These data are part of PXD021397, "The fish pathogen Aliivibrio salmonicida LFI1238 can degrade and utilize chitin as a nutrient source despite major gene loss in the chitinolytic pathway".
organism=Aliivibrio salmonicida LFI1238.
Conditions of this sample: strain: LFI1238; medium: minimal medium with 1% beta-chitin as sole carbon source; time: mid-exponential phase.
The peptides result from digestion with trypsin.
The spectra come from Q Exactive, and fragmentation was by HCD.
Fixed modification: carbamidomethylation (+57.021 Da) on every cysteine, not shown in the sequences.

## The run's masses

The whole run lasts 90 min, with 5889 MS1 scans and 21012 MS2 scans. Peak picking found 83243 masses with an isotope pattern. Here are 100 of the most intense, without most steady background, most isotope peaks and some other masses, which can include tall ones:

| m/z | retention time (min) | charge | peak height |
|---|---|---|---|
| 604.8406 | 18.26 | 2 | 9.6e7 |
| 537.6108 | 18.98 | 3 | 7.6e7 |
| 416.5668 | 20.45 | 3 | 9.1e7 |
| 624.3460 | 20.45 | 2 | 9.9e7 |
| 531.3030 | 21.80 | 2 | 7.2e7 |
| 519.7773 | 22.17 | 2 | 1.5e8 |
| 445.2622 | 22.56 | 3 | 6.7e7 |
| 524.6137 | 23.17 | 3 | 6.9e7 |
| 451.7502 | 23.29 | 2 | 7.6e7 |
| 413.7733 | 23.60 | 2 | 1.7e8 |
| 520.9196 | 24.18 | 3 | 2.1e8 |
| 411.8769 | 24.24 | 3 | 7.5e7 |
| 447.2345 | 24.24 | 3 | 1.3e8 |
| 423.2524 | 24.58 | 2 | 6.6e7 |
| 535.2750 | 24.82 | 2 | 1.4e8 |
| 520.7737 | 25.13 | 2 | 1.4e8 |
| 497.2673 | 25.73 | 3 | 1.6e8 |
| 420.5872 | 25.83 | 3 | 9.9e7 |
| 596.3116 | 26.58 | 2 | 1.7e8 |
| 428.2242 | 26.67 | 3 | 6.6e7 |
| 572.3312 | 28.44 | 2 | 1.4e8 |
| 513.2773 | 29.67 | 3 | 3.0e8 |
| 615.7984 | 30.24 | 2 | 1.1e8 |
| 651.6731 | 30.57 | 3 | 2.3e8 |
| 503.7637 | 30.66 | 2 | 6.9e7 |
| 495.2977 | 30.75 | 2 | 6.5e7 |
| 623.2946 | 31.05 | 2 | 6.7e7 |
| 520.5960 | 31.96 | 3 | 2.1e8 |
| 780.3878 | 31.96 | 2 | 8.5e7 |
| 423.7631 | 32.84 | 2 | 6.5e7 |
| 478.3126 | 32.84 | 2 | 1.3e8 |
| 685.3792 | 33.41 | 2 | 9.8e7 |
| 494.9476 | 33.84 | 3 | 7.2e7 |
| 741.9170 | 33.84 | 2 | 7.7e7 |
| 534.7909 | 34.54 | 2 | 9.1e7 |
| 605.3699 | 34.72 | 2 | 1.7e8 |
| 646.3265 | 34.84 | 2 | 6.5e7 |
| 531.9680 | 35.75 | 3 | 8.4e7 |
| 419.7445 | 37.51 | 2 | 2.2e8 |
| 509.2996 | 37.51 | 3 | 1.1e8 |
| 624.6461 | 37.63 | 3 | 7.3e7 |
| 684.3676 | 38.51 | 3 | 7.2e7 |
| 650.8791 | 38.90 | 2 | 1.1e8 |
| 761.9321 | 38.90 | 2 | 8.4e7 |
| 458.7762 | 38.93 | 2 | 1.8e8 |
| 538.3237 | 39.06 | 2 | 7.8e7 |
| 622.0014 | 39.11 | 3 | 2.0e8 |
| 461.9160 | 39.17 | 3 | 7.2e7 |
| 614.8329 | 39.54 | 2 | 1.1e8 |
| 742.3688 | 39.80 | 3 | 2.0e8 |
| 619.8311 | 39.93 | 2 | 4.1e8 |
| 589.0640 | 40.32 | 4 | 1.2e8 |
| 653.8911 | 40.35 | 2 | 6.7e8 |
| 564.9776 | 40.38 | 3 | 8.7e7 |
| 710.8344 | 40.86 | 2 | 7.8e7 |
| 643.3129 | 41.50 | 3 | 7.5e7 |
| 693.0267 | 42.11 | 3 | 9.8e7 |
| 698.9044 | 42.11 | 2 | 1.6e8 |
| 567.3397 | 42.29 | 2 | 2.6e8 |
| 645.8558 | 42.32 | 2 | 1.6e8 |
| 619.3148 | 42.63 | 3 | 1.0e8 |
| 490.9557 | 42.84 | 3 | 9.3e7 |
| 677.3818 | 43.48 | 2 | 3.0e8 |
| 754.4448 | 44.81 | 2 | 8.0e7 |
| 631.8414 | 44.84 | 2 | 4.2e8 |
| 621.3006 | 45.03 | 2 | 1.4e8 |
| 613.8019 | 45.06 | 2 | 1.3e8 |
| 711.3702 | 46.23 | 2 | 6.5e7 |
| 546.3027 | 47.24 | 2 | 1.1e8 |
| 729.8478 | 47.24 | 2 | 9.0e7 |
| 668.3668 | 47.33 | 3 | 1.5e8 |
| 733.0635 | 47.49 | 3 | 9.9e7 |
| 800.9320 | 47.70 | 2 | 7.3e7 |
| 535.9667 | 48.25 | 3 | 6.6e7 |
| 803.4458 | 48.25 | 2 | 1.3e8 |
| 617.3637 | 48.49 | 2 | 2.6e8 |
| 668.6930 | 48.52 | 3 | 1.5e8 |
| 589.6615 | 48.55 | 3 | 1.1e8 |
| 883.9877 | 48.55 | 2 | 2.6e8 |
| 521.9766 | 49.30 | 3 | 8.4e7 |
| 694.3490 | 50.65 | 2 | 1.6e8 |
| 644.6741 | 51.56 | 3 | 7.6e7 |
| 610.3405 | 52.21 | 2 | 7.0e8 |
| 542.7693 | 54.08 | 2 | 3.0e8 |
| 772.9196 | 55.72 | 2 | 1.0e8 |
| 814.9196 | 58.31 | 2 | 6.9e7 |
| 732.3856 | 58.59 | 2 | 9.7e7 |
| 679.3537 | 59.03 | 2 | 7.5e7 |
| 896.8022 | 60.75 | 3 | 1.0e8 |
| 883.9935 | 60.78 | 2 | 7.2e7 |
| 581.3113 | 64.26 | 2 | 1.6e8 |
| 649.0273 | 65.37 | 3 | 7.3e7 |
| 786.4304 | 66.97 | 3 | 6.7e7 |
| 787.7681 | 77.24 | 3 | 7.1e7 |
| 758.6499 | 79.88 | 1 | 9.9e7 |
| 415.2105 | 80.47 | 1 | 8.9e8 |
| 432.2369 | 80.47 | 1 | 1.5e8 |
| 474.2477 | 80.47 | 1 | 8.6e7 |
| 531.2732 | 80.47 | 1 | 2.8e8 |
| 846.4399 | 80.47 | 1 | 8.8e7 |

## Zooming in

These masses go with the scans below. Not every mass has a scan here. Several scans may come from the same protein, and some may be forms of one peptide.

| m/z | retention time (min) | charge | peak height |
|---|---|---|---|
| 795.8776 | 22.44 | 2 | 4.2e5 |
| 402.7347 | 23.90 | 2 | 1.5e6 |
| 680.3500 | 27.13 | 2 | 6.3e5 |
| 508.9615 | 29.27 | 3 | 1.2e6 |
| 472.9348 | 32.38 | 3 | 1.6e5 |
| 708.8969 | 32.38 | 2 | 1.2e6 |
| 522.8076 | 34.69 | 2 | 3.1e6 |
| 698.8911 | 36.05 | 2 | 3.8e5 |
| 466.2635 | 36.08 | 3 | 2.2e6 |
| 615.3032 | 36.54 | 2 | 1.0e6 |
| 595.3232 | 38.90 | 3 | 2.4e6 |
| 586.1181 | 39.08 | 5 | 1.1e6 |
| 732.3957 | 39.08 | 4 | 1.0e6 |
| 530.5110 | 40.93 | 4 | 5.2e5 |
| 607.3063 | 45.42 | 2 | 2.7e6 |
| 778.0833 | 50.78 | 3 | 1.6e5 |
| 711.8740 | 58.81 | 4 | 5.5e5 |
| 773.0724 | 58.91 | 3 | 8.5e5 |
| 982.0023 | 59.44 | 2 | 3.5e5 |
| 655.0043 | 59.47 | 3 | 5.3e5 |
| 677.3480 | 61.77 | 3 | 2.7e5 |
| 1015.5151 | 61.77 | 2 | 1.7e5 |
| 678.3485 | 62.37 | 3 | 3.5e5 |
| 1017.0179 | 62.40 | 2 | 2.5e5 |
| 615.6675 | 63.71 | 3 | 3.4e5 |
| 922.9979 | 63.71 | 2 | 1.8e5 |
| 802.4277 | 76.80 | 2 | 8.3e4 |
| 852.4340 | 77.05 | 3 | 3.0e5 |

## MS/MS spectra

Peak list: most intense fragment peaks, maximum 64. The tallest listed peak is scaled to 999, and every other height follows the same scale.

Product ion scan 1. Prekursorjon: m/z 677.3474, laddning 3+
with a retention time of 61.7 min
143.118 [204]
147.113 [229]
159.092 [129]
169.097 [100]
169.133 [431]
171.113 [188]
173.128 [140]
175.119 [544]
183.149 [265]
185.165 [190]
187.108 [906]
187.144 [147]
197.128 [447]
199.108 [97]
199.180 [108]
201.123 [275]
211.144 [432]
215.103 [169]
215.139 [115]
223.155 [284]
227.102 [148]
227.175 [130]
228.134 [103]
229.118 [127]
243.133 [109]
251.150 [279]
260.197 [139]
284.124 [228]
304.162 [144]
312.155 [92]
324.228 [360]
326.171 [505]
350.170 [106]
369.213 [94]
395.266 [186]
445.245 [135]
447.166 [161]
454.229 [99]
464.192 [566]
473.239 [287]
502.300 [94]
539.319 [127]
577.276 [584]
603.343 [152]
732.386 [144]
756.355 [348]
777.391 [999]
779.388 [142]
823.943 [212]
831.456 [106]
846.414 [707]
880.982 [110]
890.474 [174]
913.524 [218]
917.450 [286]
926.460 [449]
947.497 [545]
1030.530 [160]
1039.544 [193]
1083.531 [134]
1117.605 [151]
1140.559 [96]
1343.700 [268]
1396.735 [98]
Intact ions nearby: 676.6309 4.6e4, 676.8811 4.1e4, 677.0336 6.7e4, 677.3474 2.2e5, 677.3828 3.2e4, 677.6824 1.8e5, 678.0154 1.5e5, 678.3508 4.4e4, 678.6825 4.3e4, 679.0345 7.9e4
Ranked matches:
#1 DVPVEFPEGLGLVTICER, secure
Protein: Porphobilinogen deaminase (hemC, B6EPK1)
Peak identities:
| m/z | ion |
|---|---|
| 175.119 | y1 |
| 304.162 | y2 |
| 464.192 | y3 |
| 577.276 | y4 |
| 777.391 | y6 |
| 890.474 | y7 |
| 947.497 | y8 |
| 1117.605 | y10 |
| 1343.700 | y12 |
| 215.103 | b2 |
| 312.155 | b3 |
| 1083.531 | b10 |
| 1140.559 | b11 |
| 447.166 | y3-NH3 |
| 187.108 | a2 |
| 228.134 | int. GLG |
| 284.124 | int. PEG |
| 326.171 | int. PVE |
| 454.229 | int. PEGLG |
| 473.239 | int. PVEF |

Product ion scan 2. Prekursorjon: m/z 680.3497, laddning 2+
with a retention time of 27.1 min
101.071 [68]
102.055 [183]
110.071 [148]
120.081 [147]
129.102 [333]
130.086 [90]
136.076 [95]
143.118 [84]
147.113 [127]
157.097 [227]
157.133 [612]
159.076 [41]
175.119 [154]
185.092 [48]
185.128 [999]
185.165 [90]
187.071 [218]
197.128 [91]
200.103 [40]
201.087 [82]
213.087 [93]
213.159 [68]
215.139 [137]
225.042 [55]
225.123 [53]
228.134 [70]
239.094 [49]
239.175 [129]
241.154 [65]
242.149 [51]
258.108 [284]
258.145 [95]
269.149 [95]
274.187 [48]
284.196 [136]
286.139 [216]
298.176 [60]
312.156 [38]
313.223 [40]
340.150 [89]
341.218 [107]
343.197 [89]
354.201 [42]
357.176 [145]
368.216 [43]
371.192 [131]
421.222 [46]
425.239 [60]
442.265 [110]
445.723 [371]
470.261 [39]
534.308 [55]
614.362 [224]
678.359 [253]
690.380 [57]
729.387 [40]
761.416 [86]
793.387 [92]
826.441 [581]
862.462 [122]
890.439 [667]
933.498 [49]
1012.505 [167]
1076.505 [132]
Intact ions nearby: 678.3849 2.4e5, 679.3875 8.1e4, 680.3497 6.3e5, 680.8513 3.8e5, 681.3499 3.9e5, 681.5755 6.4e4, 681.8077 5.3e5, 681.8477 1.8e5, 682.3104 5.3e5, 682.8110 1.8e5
Ranked matches:
#1 ALVGEPDGSIM(ox)VR, secure
Protein: Porphobilinogen deaminase (hemC, B6EPK1)
Peak identities:
| m/z | ion |
|---|---|
| 175.119 | y1 |
| 274.187 | y2 |
| 421.222 | y3 |
| 534.308 | y4 |
| 678.359 | y6 |
| 793.387 | y7 |
| 890.439 | y8 |
| 445.723 | y8²⁺ |
| 1076.505 | y10 |
| 185.128 | b2 |
| 284.196 | b3 |
| 341.218 | b4 |
| 470.261 | b5 |
| 614.362 | y6-CH4SO |
| 729.387 | y7-CH4SO |
| 826.441 | y8-CH4SO |
| 1012.505 | y10-CH4SO |
| 157.133 | a2 |
| 313.223 | a4 |
| 442.265 | a5 |
| 258.145 | int. GSI |
| 286.139 | int. VGE |
| 102.055 | immonium E |
Likely interfering peptide: ELDAATATAITER (2+), giving y6 690.380, y7 761.416, y8 862.462, y9 933.498

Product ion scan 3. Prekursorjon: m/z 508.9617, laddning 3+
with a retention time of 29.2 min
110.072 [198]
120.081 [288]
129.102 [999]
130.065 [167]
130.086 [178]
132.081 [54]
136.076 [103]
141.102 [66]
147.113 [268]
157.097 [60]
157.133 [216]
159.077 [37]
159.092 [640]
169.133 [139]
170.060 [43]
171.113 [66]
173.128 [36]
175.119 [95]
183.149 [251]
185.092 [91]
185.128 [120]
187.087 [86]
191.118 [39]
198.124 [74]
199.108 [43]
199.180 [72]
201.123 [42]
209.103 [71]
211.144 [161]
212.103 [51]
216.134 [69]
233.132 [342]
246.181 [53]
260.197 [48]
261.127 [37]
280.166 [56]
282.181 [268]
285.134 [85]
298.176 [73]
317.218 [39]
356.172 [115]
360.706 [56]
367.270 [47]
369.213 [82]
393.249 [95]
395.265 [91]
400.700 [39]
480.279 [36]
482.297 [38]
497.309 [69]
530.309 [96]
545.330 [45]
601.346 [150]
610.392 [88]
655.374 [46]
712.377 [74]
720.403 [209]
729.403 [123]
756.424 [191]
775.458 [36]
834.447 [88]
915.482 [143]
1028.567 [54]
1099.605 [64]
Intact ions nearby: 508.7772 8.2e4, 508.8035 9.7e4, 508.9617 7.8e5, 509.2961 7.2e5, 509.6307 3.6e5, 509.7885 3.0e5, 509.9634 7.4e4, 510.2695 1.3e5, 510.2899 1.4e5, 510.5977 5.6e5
Ranked matches:
#1 KSPLALWQAHFVK, secure
Protein: Porphobilinogen deaminase (hemC, B6EPK1)
Peak identities:
| m/z | ion |
|---|---|
| 147.113 | y1 |
| 246.181 | y2 |
| 393.249 | y3 |
| 530.309 | y4 |
| 601.346 | y5 |
| 729.403 | y6 |
| 915.482 | y7 |
| 1028.567 | y8 |
| 1099.605 | y9 |
| 655.374 | y11²⁺ |
| 216.134 | b2 |
| 157.097 | b3²⁺ |
| 497.309 | b5 |
| 610.392 | b6 |
| 129.102 | y1-H2O |
| 130.086 | y1-NH3 |
| 712.377 | y6-NH3 |
| 198.124 | b2-H2O |
| 199.108 | b2-NH3 |
| 480.279 | b5-NH3 |
| 280.166 | int. SPL-H2O |
| 282.181 | int. PLA |
| 298.176 | int. SPL |
| 356.172 | int. AHF |
| 369.213 | int. SPLA |
| 395.265 | int. PLAL |
| 110.072 | immonium H |
| 120.081 | immonium F |
| 159.092 | immonium W |

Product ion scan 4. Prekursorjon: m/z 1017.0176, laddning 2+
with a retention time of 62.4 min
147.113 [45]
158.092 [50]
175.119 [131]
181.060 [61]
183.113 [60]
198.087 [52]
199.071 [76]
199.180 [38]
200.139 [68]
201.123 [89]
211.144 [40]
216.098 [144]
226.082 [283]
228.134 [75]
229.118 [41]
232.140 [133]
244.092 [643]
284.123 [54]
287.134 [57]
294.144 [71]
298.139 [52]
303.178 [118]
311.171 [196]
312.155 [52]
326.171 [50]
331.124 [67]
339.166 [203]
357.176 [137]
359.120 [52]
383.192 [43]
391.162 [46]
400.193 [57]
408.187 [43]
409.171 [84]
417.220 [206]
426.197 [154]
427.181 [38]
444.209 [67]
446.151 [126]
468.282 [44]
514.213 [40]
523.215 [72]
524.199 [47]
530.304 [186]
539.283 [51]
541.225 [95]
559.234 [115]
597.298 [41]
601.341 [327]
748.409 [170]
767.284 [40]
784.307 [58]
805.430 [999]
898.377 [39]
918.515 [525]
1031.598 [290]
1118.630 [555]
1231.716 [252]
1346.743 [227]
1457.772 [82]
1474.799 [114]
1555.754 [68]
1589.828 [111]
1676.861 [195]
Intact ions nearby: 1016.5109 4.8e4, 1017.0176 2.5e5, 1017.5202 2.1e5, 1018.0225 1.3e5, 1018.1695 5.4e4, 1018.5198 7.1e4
Ranked matches:
#1 ENISDQDLSLLGFALNAGR, secure
Protein: GTPase Der (der, B6EGZ1)
Peak identities:
| m/z | ion |
|---|---|
| 175.119 | y1 |
| 232.140 | y2 |
| 303.178 | y3 |
| 417.220 | y4 |
| 530.304 | y5 |
| 601.341 | y6 |
| 748.409 | y7 |
| 805.430 | y8 |
| 918.515 | y9 |
| 1031.598 | y10 |
| 1118.630 | y11 |
| 1231.716 | y12 |
| 1346.743 | y13 |
| 1474.799 | y14 |
| 1589.828 | y15 |
| 1676.861 | y16 |
| 244.092 | b2 |
| 357.176 | b3 |
| 444.209 | b4 |
| 559.234 | b5 |
| 158.092 | y1-NH3 |
| 400.193 | y4-NH3 |
| 1457.772 | y14-NH3 |
| 226.082 | b2-H2O |
| 339.166 | b3-H2O |
| 426.197 | b4-H2O |
| 427.181 | b4-NH3 |
| 541.225 | b5-H2O |
| 784.307 | b7-H2O |
| 898.377 | b8-NH3 |
| 216.098 | a2 |
| 183.113 | int. IS-H2O |
| 200.139 | int. NI-CO |
| 201.123 | int. IS |
| 228.134 | int. NI |
| 229.118 | int. DL |
| 331.124 | int. SDQ |
| 359.120 | int. DQD |
| 446.151 | int. SDQD |

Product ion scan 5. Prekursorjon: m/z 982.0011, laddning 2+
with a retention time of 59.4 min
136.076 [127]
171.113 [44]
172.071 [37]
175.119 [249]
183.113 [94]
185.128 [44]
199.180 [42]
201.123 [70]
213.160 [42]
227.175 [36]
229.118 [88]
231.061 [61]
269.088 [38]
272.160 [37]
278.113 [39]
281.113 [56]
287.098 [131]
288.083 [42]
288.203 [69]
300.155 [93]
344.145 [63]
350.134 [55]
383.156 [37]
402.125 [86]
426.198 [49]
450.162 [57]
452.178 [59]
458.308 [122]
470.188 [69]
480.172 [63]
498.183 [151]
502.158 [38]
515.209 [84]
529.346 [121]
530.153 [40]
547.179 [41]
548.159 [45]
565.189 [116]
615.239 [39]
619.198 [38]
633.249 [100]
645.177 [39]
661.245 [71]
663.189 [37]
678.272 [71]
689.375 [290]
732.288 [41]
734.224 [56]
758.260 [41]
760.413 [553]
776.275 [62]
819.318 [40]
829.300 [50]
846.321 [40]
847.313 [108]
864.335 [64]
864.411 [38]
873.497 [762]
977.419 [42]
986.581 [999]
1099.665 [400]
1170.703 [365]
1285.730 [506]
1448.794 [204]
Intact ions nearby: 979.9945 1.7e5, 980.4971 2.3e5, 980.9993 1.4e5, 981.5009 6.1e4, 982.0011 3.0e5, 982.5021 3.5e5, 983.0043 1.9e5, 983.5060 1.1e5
Ranked matches:
#1 LDDGNYDAIILACAGLIR, secure
Protein: Porphobilinogen deaminase (hemC, B6EPK1)
Peak identities:
| m/z | ion |
|---|---|
| 175.119 | y1 |
| 288.203 | y2 |
| 458.308 | y4 |
| 529.346 | y5 |
| 689.375 | y6 |
| 760.413 | y7 |
| 873.497 | y8 |
| 986.581 | y9 |
| 1099.665 | y10 |
| 1170.703 | y11 |
| 1285.730 | y12 |
| 1448.794 | y13 |
| 229.118 | b2 |
| 344.145 | b3 |
| 515.209 | b5 |
| 678.272 | b6 |
| 864.335 | b8 |
| 977.419 | b9 |
| 383.156 | b4-H2O |
| 498.183 | b5-NH3 |
| 661.245 | b6-NH3 |
| 776.275 | b7-NH3 |
| 846.321 | b8-H2O |
| 847.313 | b8-NH3 |
| 201.123 | a2 |
| 171.113 | int. GL |
| 172.071 | int. GN |
| 185.128 | int. AI |
| 199.180 | int. II-CO |
| 227.175 | int. II |
| 231.061 | int. DD |
| 278.113 | int. NY |
| 287.098 | int. DGN |
| 288.083 | int. DDG |
| 300.155 | int. DAI |
| 350.134 | int. YDA |
| 402.125 | int. DDGN |
| 450.162 | int. DGNY |
| 136.076 | immonium Y |

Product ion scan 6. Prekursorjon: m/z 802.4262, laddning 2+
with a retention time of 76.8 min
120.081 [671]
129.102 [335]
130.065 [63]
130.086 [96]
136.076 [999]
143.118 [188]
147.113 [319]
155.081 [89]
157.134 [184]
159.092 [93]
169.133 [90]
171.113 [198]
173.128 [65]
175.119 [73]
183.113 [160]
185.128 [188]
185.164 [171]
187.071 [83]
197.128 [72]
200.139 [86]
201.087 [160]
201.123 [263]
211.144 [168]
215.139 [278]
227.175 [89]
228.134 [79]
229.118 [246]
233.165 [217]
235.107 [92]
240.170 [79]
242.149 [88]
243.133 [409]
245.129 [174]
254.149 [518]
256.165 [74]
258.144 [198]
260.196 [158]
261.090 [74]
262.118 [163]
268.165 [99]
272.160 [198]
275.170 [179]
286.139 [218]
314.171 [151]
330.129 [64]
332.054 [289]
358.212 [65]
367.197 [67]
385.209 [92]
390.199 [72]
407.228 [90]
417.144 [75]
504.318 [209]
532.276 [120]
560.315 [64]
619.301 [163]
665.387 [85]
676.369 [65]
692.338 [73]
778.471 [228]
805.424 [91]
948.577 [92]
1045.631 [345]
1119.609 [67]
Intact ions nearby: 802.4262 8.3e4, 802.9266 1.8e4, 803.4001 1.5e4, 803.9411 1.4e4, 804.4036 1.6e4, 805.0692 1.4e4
Ranked matches: unknown

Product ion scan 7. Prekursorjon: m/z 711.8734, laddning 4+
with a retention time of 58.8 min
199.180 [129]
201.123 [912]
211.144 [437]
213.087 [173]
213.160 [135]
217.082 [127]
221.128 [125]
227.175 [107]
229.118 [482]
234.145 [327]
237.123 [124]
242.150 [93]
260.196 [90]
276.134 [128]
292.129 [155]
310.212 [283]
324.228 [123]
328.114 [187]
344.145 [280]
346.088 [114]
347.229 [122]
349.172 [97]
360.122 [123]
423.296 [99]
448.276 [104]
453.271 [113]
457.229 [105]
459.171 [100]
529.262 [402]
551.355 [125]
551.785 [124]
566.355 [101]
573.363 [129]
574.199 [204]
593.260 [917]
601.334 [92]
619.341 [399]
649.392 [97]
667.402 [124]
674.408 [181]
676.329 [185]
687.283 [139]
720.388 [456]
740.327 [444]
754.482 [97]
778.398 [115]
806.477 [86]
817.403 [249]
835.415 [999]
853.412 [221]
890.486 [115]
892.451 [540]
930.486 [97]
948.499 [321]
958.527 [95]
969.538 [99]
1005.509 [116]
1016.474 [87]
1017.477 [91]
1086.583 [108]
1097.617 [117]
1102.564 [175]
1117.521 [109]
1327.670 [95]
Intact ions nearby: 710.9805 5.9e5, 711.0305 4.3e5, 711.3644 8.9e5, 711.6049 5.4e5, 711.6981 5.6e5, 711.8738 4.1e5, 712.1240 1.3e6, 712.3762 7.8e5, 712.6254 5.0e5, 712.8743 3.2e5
Ranked matches:
#1 DLDDDIKGKDVLLVEDIIDTGNTLSK, secure
Protein: Hypoxanthine phosphoribosyltransferase (hpt, B6ELF0)
Peak identities:
| m/z | ion |
|---|---|
| 234.145 | y2 |
| 347.229 | y3 |
| 448.276 | y4 |
| 619.341 | y6 |
| 720.388 | y7 |
| 835.415 | y8 |
| 948.499 | y9 |
| 229.118 | b2 |
| 344.145 | b3 |
| 459.171 | b4 |
| 574.199 | b5 |
| 687.283 | b6 |
| 1327.670 | b12 |
| 892.451 | b16²⁺ |
| 601.334 | y6-H2O |
| 817.403 | y8-H2O |
| 930.486 | y9-H2O |
| 201.123 | a2 |
| 199.180 | int. LL-CO |
| 213.160 | int. VL |
| 217.082 | int. DT |
| 227.175 | int. LL |
| 346.088 | int. DDD |
| 457.229 | int. LVED |
Likely interfering peptide: GAYPLVLQTATYLFPM(ox)DSK (3+), giving b3 292.129, y3 349.172, y5 593.260, y6 740.327, y7 853.412, y8 1016.474, y9 1117.521

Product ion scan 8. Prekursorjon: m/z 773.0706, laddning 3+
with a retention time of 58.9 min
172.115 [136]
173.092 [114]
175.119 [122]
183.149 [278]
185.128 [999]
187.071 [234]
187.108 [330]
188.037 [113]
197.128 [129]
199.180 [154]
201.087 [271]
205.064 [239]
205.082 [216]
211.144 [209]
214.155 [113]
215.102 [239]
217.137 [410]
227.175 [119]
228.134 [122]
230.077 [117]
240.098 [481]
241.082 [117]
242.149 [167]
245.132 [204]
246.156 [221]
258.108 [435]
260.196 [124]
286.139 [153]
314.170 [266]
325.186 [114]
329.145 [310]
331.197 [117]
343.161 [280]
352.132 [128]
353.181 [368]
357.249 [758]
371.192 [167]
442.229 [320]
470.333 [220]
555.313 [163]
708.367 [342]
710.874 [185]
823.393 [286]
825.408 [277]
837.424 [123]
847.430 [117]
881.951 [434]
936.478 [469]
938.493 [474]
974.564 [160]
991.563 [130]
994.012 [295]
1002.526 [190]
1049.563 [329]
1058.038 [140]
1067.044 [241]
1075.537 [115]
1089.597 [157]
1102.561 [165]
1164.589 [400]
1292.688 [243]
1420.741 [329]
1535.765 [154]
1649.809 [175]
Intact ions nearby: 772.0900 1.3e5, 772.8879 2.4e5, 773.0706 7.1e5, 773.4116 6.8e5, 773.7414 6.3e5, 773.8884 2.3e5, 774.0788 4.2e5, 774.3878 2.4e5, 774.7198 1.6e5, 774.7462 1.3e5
Ranked matches:
#1 LAEQLLNDGAKDILDRLYADA, secure
Protein: Porphobilinogen deaminase (hemC, B6EPK1)
Peak identities:
| m/z | ion |
|---|---|
| 205.082 | y2 |
| 708.367 | y6 |
| 823.393 | y7 |
| 936.478 | y8 |
| 1049.563 | y9 |
| 1164.589 | y10 |
| 1292.688 | y11 |
| 1420.741 | y13 |
| 710.874 | y13²⁺ |
| 1535.765 | y14 |
| 1649.809 | y15 |
| 825.408 | y15²⁺ |
| 881.951 | y16²⁺ |
| 938.493 | y17²⁺ |
| 1002.526 | y18²⁺ |
| 1067.044 | y19²⁺ |
| 1102.561 | y20²⁺ |
| 185.128 | b2 |
| 314.170 | b3 |
| 442.229 | b4 |
| 555.313 | b5 |
| 187.071 | y2-H2O |
| 258.108 | y3-H2O |
| 994.012 | y18-NH3²⁺ |
| 1058.038 | y19-H2O²⁺ |
| 173.092 | int. AE-CO |
| 199.180 | int. LL-CO |
| 201.087 | int. AE |
| 214.155 | int. QL-CO |
| 227.175 | int. LL |
| 228.134 | int. LN |
| 230.077 | int. ND |
| 242.149 | int. QL |
| 329.145 | int. AEQ |
| 343.161 | int. LND |
| 353.181 | int. EQL-H2O |
| 371.192 | int. EQL |

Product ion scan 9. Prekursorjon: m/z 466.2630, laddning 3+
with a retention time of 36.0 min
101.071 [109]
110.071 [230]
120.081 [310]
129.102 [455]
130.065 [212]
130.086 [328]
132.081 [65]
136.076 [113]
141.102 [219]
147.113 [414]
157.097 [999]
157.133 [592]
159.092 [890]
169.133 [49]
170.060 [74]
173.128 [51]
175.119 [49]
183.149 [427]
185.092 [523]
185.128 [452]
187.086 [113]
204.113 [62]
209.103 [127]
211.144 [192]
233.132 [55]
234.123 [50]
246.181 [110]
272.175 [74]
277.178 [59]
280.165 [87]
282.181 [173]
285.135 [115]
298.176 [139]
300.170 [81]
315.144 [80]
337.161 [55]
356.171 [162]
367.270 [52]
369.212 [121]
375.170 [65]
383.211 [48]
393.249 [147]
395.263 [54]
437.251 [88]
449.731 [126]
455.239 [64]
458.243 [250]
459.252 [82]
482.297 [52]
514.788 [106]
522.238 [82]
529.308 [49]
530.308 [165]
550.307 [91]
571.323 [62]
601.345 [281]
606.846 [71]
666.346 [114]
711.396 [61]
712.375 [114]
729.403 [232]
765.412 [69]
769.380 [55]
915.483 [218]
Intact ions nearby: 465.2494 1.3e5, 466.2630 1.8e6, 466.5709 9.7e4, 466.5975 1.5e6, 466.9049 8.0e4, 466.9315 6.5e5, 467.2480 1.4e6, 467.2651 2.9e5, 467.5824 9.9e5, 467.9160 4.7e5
Relative to scan 3, the neutral mass is about 128.10 Da lighter. The peaks in common include that scan's y1, y2, y3, y4, y5, y6 and y7. Moved by the same mass: that scan's b5 to 369.212 (b4 here), b6 to 482.297 (b5 here).
Ranked matches:
#1 SPLALWQAHFVK, secure
Protein: Porphobilinogen deaminase (hemC, B6EPK1)
Peak identities:
| m/z | ion |
|---|---|
| 147.113 | y1 |
| 246.181 | y2 |
| 393.249 | y3 |
| 530.308 | y4 |
| 601.345 | y5 |
| 729.403 | y6 |
| 915.483 | y7 |
| 458.243 | y7²⁺ |
| 514.788 | y8²⁺ |
| 550.307 | y9²⁺ |
| 606.846 | y10²⁺ |
| 437.251 | y11³⁺ |
| 185.092 | b2 |
| 298.176 | b3 |
| 369.212 | b4 |
| 482.297 | b5 |
| 129.102 | y1-H2O |
| 130.086 | y1-NH3 |
| 712.375 | y6-NH3 |
| 449.731 | y7-NH3²⁺ |
| 280.165 | b3-H2O |
| 157.097 | a2 |
| 157.133 | int. LA-CO |
| 183.149 | int. PL-CO |
| 185.128 | int. LA |
| 209.103 | int. AH |
| 211.144 | int. PL |
| 272.175 | int. LW-CO |
| 282.181 | int. PLA |
| 285.135 | int. HF |
| 300.170 | int. LW |
| 315.144 | int. WQ |
| 337.161 | int. QAH |
| 356.171 | int. AHF |
| 395.263 | int. PLAL |
| 455.239 | int. AHFV |
| 101.071 | immonium Q |
| 110.071 | immonium H |
| 120.081 | immonium F |
| 159.092 | immonium W |
Likely interfering peptide: M(ox)INFLVDEFKK (3+), giving b3 375.170, b4 522.238, y5 666.346, y6 765.412

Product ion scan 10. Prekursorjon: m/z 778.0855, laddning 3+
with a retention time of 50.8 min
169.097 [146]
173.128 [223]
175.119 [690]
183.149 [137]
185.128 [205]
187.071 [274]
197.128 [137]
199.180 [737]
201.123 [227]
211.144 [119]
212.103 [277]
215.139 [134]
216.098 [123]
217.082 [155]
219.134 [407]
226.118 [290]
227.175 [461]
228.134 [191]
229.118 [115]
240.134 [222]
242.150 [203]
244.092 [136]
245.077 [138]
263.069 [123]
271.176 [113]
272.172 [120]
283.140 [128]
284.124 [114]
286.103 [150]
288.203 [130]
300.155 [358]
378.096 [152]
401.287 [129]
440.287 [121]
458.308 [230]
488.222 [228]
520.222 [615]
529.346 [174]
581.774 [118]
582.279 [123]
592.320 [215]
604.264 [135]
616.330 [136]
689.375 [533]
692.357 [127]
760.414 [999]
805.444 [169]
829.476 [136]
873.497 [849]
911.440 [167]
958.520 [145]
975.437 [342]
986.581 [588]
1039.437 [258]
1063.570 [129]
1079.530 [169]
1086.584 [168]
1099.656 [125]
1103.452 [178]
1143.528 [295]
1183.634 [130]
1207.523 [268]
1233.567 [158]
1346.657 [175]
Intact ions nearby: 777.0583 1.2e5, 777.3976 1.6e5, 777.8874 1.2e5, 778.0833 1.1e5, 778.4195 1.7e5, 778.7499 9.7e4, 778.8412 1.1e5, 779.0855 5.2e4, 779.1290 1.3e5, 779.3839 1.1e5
Compared with scan 5, the neutral mass is about 369.25 Da heavier. Shared peaks include scan 5's y2, y4, y5, y6, y7, y8, y9 and y10. Moved by the same mass: scan 5's b8 to 1233.567 (b11 here), b9 to 1346.657 (b12 here).
Ranked matches:
#1 LQKLDDGNYDAIILACAGLIR, secure
Protein: Porphobilinogen deaminase (hemC, B6EPK1)
Peak identities:
| m/z | ion |
|---|---|
| 175.119 | y1 |
| 288.203 | y2 |
| 401.287 | y3 |
| 458.308 | y4 |
| 529.346 | y5 |
| 689.375 | y6 |
| 760.414 | y7 |
| 873.497 | y8 |
| 986.581 | y9 |
| 1099.656 | y10 |
| 242.150 | b2 |
| 581.774 | b10²⁺ |
| 1233.567 | b11 |
| 1346.657 | b12 |
| 271.176 | y2-NH3 |
| 300.155 | int. DAI |
| 582.279 | b10²⁺ iso1 |

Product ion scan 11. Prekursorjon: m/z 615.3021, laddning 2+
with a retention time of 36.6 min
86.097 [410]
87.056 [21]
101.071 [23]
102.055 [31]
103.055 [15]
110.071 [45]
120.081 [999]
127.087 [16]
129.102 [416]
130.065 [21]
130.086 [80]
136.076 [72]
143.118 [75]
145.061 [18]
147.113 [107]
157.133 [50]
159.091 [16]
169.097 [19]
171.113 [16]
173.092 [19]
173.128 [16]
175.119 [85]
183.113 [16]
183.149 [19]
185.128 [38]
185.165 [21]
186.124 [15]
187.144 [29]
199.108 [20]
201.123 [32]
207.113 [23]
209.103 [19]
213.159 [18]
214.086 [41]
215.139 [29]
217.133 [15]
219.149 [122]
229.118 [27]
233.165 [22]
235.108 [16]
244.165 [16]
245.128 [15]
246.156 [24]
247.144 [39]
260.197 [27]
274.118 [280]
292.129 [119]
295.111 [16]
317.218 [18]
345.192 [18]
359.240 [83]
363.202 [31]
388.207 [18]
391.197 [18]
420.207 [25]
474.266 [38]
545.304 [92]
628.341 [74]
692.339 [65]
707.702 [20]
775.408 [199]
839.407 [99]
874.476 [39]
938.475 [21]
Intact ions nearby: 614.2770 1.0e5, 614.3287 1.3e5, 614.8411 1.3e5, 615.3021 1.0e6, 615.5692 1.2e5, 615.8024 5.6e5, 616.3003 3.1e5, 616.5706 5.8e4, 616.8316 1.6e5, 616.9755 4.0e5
Ranked matches:
#1 GSFVFM(ox)ADLAR, secure
Protein: Hypoxanthine phosphoribosyltransferase (hpt, B6ELF0)
Peak identities:
| m/z | ion |
|---|---|
| 175.119 | y1 |
| 246.156 | y2 |
| 359.240 | y3 |
| 474.266 | y4 |
| 545.304 | y5 |
| 692.339 | y6 |
| 839.407 | y7 |
| 420.207 | y7²⁺ |
| 938.475 | y8 |
| 145.061 | b2 |
| 292.129 | b3 |
| 391.197 | b4 |
| 628.341 | y6-CH4SO |
| 775.408 | y7-CH4SO |
| 388.207 | y7-CH4SO²⁺ |
| 874.476 | y8-CH4SO |
| 274.118 | b3-H2O |
| 363.202 | a4 |
| 157.133 | int. LA-CO |
| 185.128 | int. LA |
| 201.123 | int. DL-CO |
| 207.113 | int. SF-CO |
| 219.149 | int. FV-CO |
| 229.118 | int. DL |
| 235.108 | int. SF |
| 247.144 | int. FV |
| 295.111 | int. FM(ox) |
| 86.097 | immonium L/I |
| 120.081 | immonium F |

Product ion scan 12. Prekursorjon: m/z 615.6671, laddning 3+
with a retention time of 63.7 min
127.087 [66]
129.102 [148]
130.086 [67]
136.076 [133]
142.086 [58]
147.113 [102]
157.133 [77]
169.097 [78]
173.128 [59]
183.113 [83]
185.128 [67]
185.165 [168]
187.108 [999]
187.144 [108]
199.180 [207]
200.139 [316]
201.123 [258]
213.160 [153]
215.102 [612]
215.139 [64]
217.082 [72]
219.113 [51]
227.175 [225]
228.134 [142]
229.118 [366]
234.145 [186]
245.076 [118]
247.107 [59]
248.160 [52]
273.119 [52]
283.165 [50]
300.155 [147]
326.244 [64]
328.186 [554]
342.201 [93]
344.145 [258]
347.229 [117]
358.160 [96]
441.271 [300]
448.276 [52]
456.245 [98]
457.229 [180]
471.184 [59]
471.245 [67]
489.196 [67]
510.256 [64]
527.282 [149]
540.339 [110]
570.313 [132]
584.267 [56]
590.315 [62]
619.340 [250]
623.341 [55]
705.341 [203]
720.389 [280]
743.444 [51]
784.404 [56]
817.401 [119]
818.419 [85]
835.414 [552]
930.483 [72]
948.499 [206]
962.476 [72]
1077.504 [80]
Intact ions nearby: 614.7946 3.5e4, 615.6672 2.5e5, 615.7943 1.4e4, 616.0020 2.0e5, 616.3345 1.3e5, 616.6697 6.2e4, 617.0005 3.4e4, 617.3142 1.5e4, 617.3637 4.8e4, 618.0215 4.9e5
Compared with scan 7, the neutral mass is about 999.49 Da lighter. Recurring here: scan 7's y2, y3, y4, y6, y7, y8 and y9. Moved by the same mass: scan 7's b12 to 328.186 (b3 here).
Ranked matches:
#1 DVLLVEDIIDTGNTLSK, secure
Protein: Hypoxanthine phosphoribosyltransferase (hpt, B6ELF0)
Peak identities:
| m/z | ion |
|---|---|
| 147.113 | y1 |
| 234.145 | y2 |
| 347.229 | y3 |
| 448.276 | y4 |
| 619.340 | y6 |
| 720.389 | y7 |
| 835.414 | y8 |
| 948.499 | y9 |
| 215.102 | b2 |
| 328.186 | b3 |
| 441.271 | b4 |
| 540.339 | b5 |
| 784.404 | b7 |
| 129.102 | y1-H2O |
| 130.086 | y1-NH3 |
| 817.401 | y8-H2O |
| 930.483 | y9-H2O |
| 187.108 | a2 |
| 173.128 | int. LS-CO |
| 183.113 | int. LS-H2O |
| 185.165 | int. VL-CO |
| 187.144 | int. TL-CO |
| 199.180 | int. LL-CO |
| 201.123 | int. LS |
| 213.160 | int. VL |
| 215.139 | int. TL |
| 217.082 | int. DT |
| 227.175 | int. LL |
| 229.118 | int. VE |
| 245.076 | int. ED |
| 273.119 | int. TGN |
| 326.244 | int. VLL |
| 342.201 | int. LVE |
| 344.145 | int. VED |
| 358.160 | int. EDI |
| 457.229 | int. LVED |
| 471.245 | int. EDII |

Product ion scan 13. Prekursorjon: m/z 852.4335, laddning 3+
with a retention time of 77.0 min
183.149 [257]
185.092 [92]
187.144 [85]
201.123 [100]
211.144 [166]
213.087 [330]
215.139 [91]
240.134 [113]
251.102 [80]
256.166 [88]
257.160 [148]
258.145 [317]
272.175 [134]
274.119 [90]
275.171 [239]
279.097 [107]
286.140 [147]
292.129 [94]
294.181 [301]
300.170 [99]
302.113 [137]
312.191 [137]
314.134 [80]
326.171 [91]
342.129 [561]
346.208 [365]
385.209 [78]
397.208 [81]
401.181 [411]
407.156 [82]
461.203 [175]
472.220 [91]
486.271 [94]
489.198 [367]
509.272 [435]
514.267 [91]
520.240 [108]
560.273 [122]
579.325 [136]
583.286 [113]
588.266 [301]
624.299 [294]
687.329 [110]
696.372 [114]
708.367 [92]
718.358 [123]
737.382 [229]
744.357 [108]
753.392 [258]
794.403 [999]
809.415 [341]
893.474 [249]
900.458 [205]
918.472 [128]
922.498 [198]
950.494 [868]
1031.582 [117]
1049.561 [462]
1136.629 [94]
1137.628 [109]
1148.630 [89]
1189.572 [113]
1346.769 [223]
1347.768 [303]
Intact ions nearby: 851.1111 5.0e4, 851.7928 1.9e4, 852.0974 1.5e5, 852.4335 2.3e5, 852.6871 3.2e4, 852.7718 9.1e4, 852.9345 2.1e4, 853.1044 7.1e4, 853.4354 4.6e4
Ranked matches:
#1 VDWLGFSIPDEFVVGVGIDYAQK at M+1, secure
Protein: Hypoxanthine phosphoribosyltransferase (hpt, B6ELF0)
Peak identities:
| m/z | ion |
|---|---|
| 275.171 | y2 |
| 346.208 | y3 |
| 509.272 | y4 |
| 624.299 | y5 |
| 737.382 | y6 |
| 794.403 | y7 |
| 893.474 | y8 |
| 950.494 | y9 |
| 1049.561 | y10 |
| 1148.630 | y11 |
| 401.181 | b3 |
| 514.267 | b4 |
| 718.358 | b6 |
| 918.472 | b8 |
| 257.160 | y2-H2O |
| 258.145 | y2-NH3 |
| 900.458 | b8-H2O |
| 486.271 | a4 |
| 183.149 | int. IP-CO |
| 185.092 | int. PD-CO |
| 201.123 | int. SI |
| 211.144 | int. IP |
| 213.087 | int. PD |
| 251.102 | int. DY-CO |
| 256.166 | int. VVG |
| 272.175 | int. WL-CO |
| 274.119 | int. DW-CO |
| 279.097 | int. DY |
| 286.140 | int. GID |
| 292.129 | int. GFS |
| 300.170 | int. WL |
| 302.113 | int. DW |
| 326.171 | int. IPD |
| 342.129 | int. PDE |
| 385.209 | int. VGID |
| 472.220 | int. DWLG |
| 489.198 | int. PDEF |
| 588.266 | int. PDEFV |

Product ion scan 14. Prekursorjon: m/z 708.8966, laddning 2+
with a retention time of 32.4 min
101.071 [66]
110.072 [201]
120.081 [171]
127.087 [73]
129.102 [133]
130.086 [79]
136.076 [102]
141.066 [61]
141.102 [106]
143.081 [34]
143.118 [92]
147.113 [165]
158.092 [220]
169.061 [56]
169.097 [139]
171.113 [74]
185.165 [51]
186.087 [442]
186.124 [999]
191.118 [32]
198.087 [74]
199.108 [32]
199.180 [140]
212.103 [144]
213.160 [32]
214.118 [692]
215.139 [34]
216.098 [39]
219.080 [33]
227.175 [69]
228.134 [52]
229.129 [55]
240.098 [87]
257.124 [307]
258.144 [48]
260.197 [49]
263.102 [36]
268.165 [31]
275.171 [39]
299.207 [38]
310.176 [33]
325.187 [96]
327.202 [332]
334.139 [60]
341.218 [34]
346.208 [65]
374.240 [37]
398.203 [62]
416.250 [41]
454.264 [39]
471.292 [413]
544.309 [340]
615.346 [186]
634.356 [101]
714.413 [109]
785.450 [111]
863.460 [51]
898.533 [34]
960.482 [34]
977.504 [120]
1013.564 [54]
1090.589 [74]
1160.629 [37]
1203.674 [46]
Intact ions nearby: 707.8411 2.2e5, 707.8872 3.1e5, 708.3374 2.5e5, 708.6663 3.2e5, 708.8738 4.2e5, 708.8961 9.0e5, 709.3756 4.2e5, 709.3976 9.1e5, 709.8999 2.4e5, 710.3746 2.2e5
Ranked matches:
#1 NVLLNTQYPNLK, secure
Protein: Plasmid partition protein (parA, B6EPZ3)
Peak identities:
| m/z | ion |
|---|---|
| 147.113 | y1 |
| 260.197 | y2 |
| 374.240 | y3 |
| 471.292 | y4 |
| 634.356 | y5 |
| 863.460 | y7 |
| 977.504 | y8 |
| 1090.589 | y9 |
| 1203.674 | y10 |
| 214.118 | b2 |
| 327.202 | b3 |
| 129.102 | y1-H2O |
| 130.086 | y1-NH3 |
| 454.264 | y4-NH3 |
| 960.482 | y8-NH3 |
| 310.176 | b3-NH3 |
| 186.124 | a2 |
| 299.207 | a3 |
| 185.165 | int. VL-CO |
| 198.087 | int. NT-H2O |
| 199.180 | int. LL-CO |
| 212.103 | int. PN |
| 213.160 | int. VL |
| 216.098 | int. NT |
| 227.175 | int. LL |
| 228.134 | int. LN |
| 325.187 | int. PNL |
| 341.218 | int. LLN |
| 101.071 | immonium Q |
| 136.076 | immonium Y |

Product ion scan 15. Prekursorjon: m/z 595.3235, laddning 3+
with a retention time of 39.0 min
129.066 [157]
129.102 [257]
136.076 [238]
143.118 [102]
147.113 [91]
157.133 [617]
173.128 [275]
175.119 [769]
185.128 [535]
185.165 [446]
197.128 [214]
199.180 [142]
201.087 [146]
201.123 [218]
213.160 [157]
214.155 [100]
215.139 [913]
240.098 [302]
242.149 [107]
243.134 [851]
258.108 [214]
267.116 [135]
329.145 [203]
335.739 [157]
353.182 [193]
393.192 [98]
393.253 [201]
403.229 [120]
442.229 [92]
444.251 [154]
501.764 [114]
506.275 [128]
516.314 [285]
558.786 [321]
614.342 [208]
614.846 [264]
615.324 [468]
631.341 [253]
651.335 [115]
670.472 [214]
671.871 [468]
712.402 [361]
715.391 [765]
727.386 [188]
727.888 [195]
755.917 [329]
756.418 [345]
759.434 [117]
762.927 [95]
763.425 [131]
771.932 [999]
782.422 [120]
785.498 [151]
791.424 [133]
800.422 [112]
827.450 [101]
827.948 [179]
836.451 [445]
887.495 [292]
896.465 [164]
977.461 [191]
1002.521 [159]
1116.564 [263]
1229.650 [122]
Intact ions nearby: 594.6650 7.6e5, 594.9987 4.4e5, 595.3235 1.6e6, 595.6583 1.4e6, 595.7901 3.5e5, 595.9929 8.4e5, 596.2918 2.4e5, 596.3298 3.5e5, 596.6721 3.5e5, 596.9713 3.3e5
Relative to scan 8, this peptide measures about 533.24 Da lighter. Recurring here: scan 8's b2 and b4. Moved by the same mass: that scan's y8 to 403.229 (y3 here), y9 to 516.314 (y4 here), y10 to 631.341 (y5 here), y11 to 759.434 (y6 here), y13 to 887.495 (y8 here).
Ranked matches:
#1 LAEQLLNDGAKDILDR, secure
Protein: Porphobilinogen deaminase (hemC, B6EPK1)
Peak identities:
| m/z | ion |
|---|---|
| 175.119 | y1 |
| 403.229 | y3 |
| 516.314 | y4 |
| 631.341 | y5 |
| 759.434 | y6 |
| 887.495 | y8 |
| 444.251 | y8²⁺ |
| 1002.521 | y9 |
| 501.764 | y9²⁺ |
| 1116.564 | y10 |
| 558.786 | y10²⁺ |
| 1229.650 | y11 |
| 615.324 | y11²⁺ |
| 671.871 | y12²⁺ |
| 800.422 | y14²⁺ |
| 185.128 | b2 |
| 442.229 | b4 |
| 727.386 | y13-NH3²⁺ |
| 157.133 | a2 |
| 329.145 | int. AEQ |
| 727.888 | y13-NH3²⁺ iso1 |

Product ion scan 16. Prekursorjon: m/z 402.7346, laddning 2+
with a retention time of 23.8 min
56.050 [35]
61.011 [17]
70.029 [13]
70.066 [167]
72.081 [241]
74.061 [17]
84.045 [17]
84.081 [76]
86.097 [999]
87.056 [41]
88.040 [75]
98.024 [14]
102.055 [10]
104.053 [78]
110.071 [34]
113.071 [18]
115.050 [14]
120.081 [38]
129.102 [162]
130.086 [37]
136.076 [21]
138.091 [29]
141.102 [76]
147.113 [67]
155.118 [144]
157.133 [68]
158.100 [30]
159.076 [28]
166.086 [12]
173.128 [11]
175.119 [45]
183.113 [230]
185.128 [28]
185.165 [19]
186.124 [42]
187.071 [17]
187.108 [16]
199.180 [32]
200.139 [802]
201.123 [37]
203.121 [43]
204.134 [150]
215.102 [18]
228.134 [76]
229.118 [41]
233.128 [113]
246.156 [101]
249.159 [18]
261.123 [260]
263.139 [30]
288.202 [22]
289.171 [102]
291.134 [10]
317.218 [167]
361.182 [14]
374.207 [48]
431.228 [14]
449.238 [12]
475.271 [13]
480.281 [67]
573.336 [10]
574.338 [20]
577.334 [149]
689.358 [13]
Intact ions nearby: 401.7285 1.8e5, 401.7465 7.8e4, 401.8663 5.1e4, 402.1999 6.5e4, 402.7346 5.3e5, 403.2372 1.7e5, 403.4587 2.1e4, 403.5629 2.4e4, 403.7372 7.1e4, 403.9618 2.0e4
Ranked matches:
#1 NLPYIGK, secure
Protein: Hypoxanthine phosphoribosyltransferase (hpt, B6ELF0)
Peak identities:
| m/z | ion |
|---|---|
| 147.113 | y1 |
| 204.134 | y2 |
| 317.218 | y3 |
| 480.281 | y4 |
| 577.334 | y5 |
| 289.171 | y5²⁺ |
| 228.134 | b2 |
| 129.102 | y1-H2O |
| 130.086 | y1-NH3 |
| 186.124 | y2-H2O |
| 187.108 | y2-NH3 |
| 87.056 | a1 |
| 200.139 | a2 |
| 233.128 | int. PY-CO |
| 261.123 | int. PY |
| 374.207 | int. LPY |
| 431.228 | int. PYIG |
| 70.066 | immonium P |
| 84.081 | immonium K-NH3 |
| 86.097 | immonium L/I |
| 136.076 | immonium Y |

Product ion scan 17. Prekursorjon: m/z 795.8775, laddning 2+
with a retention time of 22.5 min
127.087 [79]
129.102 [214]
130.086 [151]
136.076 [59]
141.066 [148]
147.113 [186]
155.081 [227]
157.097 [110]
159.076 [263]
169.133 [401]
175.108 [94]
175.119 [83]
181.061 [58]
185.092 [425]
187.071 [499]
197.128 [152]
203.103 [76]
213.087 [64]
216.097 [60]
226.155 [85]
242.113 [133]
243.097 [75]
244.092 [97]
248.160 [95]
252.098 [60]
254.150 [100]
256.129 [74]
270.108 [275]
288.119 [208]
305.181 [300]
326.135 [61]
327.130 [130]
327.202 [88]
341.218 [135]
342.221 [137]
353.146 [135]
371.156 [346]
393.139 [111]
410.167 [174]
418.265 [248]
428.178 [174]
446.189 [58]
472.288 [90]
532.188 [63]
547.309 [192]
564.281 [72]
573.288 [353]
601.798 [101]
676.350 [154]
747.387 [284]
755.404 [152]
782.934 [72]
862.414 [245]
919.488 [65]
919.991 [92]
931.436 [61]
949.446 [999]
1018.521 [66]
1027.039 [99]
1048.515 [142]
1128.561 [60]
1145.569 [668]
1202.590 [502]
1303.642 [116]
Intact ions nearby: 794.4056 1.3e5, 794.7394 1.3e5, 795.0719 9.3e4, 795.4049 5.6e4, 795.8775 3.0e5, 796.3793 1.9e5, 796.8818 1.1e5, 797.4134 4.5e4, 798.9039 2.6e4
Ranked matches:
#1 GETTGPVSDAEELGTK, secure
Protein: Porphobilinogen deaminase (hemC, B6EPK1)
Peak identities:
| m/z | ion |
|---|---|
| 147.113 | y1 |
| 248.160 | y2 |
| 305.181 | y3 |
| 418.265 | y4 |
| 547.309 | y5 |
| 676.350 | y6 |
| 747.387 | y7 |
| 862.414 | y8 |
| 949.446 | y9 |
| 1048.515 | y10 |
| 1145.569 | y11 |
| 573.288 | y11²⁺ |
| 1202.590 | y12 |
| 601.798 | y12²⁺ |
| 1303.642 | y13 |
| 187.071 | b2 |
| 288.119 | b3 |
| 446.189 | b5 |
| 129.102 | y1-H2O |
| 130.086 | y1-NH3 |
| 931.436 | y9-H2O |
| 564.281 | y11-H2O²⁺ |
| 270.108 | b3-H2O |
| 371.156 | b4-H2O |
| 428.178 | b5-H2O |
| 159.076 | a2 |
| 127.087 | int. GP-CO |
| 155.081 | int. GP |
| 169.133 | int. PV-CO |
| 175.108 | int. TT-CO |
| 185.092 | int. TT-H2O |
| 197.128 | int. PV |
| 203.103 | int. TT |
| 254.150 | int. GPV |
| 256.129 | int. TGP |

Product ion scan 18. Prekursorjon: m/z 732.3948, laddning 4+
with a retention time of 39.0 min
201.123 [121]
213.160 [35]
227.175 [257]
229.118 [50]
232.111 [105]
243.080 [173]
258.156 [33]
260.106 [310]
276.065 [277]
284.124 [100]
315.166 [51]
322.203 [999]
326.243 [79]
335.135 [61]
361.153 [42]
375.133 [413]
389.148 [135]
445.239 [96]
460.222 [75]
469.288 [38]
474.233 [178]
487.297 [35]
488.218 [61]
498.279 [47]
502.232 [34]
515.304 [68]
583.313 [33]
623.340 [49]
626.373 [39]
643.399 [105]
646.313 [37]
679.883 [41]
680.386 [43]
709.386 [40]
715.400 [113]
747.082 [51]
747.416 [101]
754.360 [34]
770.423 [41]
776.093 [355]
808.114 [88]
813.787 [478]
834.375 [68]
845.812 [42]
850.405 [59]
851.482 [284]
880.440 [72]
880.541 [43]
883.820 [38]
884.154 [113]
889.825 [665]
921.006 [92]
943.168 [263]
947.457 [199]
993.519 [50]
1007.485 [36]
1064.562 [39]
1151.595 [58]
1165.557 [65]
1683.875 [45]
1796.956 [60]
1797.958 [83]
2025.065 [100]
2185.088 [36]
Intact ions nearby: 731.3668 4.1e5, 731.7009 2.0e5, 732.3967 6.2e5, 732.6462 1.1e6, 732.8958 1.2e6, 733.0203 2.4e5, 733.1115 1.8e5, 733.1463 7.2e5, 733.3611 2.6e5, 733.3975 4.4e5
Ranked matches:
#1 VCDILSIREPNSIAICTLLDKPSRR, secure
Protein: Hypoxanthine phosphoribosyltransferase (hpt, B6ELF0)
Peak identities:
| m/z | ion |
|---|---|
| 515.304 | y4 |
| 258.156 | y4²⁺ |
| 643.399 | y5 |
| 322.203 | y5²⁺ |
| 623.340 | y10²⁺ |
| 679.883 | y11²⁺ |
| 715.400 | y12²⁺ |
| 921.006 | y16²⁺ |
| 709.386 | y18³⁺ |
| 747.082 | y19³⁺ |
| 776.093 | y20³⁺ |
| 813.787 | y21³⁺ |
| 851.482 | y22³⁺ |
| 889.825 | y23³⁺ |
| 943.168 | y24³⁺ |
| 260.106 | b2 |
| 375.133 | b3 |
| 488.218 | b4 |
| 498.279 | y4-NH3 |
| 626.373 | y5-NH3 |
| 232.111 | a2 |
| 460.222 | a4 |
| 201.123 | int. LS |
| 227.175 | int. IL |
| 229.118 | int. DI |
| 276.065 | int. CD |
| 315.166 | int. NSI |
| 389.148 | int. CDI |
| 469.288 | int. KPSR |
| 502.232 | int. CDIL |
| 680.386 | y11²⁺ iso1 |
| 747.416 | y19³⁺ iso1 |
Likely interfering peptide: NGYLQCGVSTGLPGFSNPNSK (3+), giving b3 335.135, y4 445.239, y6 646.313, y8 850.405, y9 947.457

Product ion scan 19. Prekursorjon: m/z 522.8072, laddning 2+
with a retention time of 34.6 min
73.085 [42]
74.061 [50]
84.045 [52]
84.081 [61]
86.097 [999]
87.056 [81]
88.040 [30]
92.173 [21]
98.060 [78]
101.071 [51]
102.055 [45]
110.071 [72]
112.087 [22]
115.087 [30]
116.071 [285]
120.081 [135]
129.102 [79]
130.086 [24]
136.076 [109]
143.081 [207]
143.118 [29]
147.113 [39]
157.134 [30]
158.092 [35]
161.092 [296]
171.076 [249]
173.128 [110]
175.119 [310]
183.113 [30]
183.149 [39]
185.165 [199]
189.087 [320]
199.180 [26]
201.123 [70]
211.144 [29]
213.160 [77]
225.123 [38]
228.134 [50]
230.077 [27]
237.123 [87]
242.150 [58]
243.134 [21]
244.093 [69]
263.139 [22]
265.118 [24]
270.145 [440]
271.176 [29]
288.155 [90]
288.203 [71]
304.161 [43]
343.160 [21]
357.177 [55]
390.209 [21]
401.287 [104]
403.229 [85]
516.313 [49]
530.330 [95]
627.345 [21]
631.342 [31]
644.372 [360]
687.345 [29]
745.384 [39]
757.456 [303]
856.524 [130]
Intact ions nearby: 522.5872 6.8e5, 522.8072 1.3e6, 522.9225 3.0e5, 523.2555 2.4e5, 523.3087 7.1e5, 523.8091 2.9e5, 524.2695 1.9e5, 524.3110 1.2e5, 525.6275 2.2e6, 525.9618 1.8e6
Ranked matches:
#1 QLDISISLR, uncertain
Protein: Response regulator protein (VSAL_II0922, B6ESI7), if the peptide is right
Peak identities:
| m/z | ion |
|---|---|
| 175.119 | y1 |
| 288.203 | y2 |
| 242.150 | b2 |
| 357.177 | b3 |
| 158.092 | y1-NH3 |
| 271.176 | y2-NH3 |
| 225.123 | b2-NH3 |
| 101.071 | a1 |
| 270.145 | int. SIS-H2O |
| 288.155 | int. SIS |
| 84.045 | immonium Q-NH3 |
| 86.097 | immonium L/I |
| 88.040 | immonium D |
| 112.087 | immonium R-NH3 |
Likely interfering peptide: TYDQEAINDLVER (3+), giving b2 265.118, y2 304.161, y3 403.229, y4 516.313, y5 631.342, y6 745.384

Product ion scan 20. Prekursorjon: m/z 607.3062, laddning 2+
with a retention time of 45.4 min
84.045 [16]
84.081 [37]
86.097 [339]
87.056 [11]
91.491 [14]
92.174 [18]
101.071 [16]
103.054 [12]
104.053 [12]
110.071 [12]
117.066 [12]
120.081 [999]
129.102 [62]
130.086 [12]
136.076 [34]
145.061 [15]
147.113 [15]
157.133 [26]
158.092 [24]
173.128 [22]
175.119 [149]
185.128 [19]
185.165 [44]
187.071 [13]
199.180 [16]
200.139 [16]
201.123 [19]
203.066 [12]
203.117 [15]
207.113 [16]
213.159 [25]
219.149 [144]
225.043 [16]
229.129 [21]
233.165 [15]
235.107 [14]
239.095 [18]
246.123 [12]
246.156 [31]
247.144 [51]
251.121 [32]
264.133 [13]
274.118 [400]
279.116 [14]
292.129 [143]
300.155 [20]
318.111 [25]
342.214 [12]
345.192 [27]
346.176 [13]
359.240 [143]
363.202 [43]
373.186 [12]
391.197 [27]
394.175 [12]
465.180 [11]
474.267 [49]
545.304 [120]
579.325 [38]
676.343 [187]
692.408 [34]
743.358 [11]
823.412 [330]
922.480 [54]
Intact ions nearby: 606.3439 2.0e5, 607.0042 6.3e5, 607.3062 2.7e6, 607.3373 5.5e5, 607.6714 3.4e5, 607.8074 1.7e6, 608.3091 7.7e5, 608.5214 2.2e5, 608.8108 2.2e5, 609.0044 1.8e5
Compared with scan 11, the neutral mass is about 15.99 Da lighter. The peaks in common include scan 11's b2, b3, b4, y1, y2, y3, y4 and y5. Shifted by that mass: scan 11's y6 to 676.343, y7 to 823.412, y8 to 922.480.
Ranked matches:
#1 GSFVFMADLAR, secure
Protein: Hypoxanthine phosphoribosyltransferase (hpt, B6ELF0)
Peak identities:
| m/z | ion |
|---|---|
| 175.119 | y1 |
| 246.156 | y2 |
| 359.240 | y3 |
| 474.267 | y4 |
| 545.304 | y5 |
| 676.343 | y6 |
| 823.412 | y7 |
| 922.480 | y8 |
| 145.061 | b2 |
| 292.129 | b3 |
| 391.197 | b4 |
| 158.092 | y1-NH3 |
| 229.129 | y2-NH3 |
| 342.214 | y3-NH3 |
| 274.118 | b3-H2O |
| 373.186 | b4-H2O |
| 117.066 | a2 |
| 264.133 | a3 |
| 363.202 | a4 |
| 157.133 | int. LA-CO |
| 185.128 | int. LA |
| 187.071 | int. AD |
| 207.113 | int. SF-CO |
| 219.149 | int. FV-CO |
| 235.107 | int. SF |
| 247.144 | int. FV |
| 251.121 | int. FM-CO |
| 279.116 | int. FM |
| 300.155 | int. ADL |
| 318.111 | int. MAD |
| 465.180 | int. FMAD |
| 86.097 | immonium L/I |
| 104.053 | immonium M |
| 120.081 | immonium F |

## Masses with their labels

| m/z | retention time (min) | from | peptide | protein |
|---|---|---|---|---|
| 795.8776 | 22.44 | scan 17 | GETTGPVSDAEELGTK | hemC |
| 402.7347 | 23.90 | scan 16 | NLPYIGK | hpt |
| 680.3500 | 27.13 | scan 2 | ALVGEPDGSIM(ox)VR | hemC |
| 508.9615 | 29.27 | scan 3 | KSPLALWQAHFVK | hemC |
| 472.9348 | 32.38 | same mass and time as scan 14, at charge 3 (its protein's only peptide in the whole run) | NVLLNTQYPNLK | parA (rests on one peptide) |
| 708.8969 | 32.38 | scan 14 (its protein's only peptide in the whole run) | NVLLNTQYPNLK | parA (rests on one peptide) |
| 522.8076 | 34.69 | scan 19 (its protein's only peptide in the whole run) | QLDISISLR (uncertain) | Response regulator protein (B6ESI7), if the peptide is right (rests on one peptide) |
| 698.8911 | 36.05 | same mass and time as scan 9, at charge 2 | SPLALWQAHFVK | hemC |
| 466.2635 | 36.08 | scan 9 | SPLALWQAHFVK | hemC |
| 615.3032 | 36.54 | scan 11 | GSFVFM(ox)ADLAR | hpt |
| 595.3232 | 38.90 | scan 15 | LAEQLLNDGAKDILDR | hemC |
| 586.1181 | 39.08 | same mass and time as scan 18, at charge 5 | VCDILSIREPNSIAICTLLDKPSRR | hpt |
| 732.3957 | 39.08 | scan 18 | VCDILSIREPNSIAICTLLDKPSRR | hpt |
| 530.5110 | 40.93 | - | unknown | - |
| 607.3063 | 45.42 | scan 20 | GSFVFMADLAR | hpt |
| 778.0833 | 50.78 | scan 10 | LQKLDDGNYDAIILACAGLIR | hemC |
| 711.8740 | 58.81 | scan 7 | DLDDDIKGKDVLLVEDIIDTGNTLSK | hpt |
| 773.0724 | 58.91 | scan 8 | LAEQLLNDGAKDILDRLYADA | hemC |
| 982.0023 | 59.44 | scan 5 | LDDGNYDAIILACAGLIR | hemC |
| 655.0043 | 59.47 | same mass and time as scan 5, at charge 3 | LDDGNYDAIILACAGLIR | hemC |
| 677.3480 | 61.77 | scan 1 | DVPVEFPEGLGLVTICER | hemC |
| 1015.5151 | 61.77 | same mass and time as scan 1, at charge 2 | DVPVEFPEGLGLVTICER | hemC |
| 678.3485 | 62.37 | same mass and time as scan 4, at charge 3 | ENISDQDLSLLGFALNAGR | der |
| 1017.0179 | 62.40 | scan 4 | ENISDQDLSLLGFALNAGR | der |
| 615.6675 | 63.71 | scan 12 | DVLLVEDIIDTGNTLSK | hpt |
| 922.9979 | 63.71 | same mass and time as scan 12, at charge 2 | DVLLVEDIIDTGNTLSK | hpt |
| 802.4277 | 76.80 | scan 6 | unknown | - |
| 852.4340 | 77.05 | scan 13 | VDWLGFSIPDEFVVGVGIDYAQK at M+1 | hpt |

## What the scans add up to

- Scans 1, 2, 3, 5, 8, 9, 10, 15 and 17: 9 peptides of Porphobilinogen deaminase (hemC, B6EPK1). These scans cover residues 13-25, 85-102, 157-177 and 262-311 of its 311 residues.
- Scans 7, 11, 12, 13, 16, 18 and 20: 6 peptides of Hypoxanthine phosphoribosyltransferase (hpt, B6ELF0). These scans cover residues 43-53, 84-134, 140-162 and 165-171 of its 176 residues.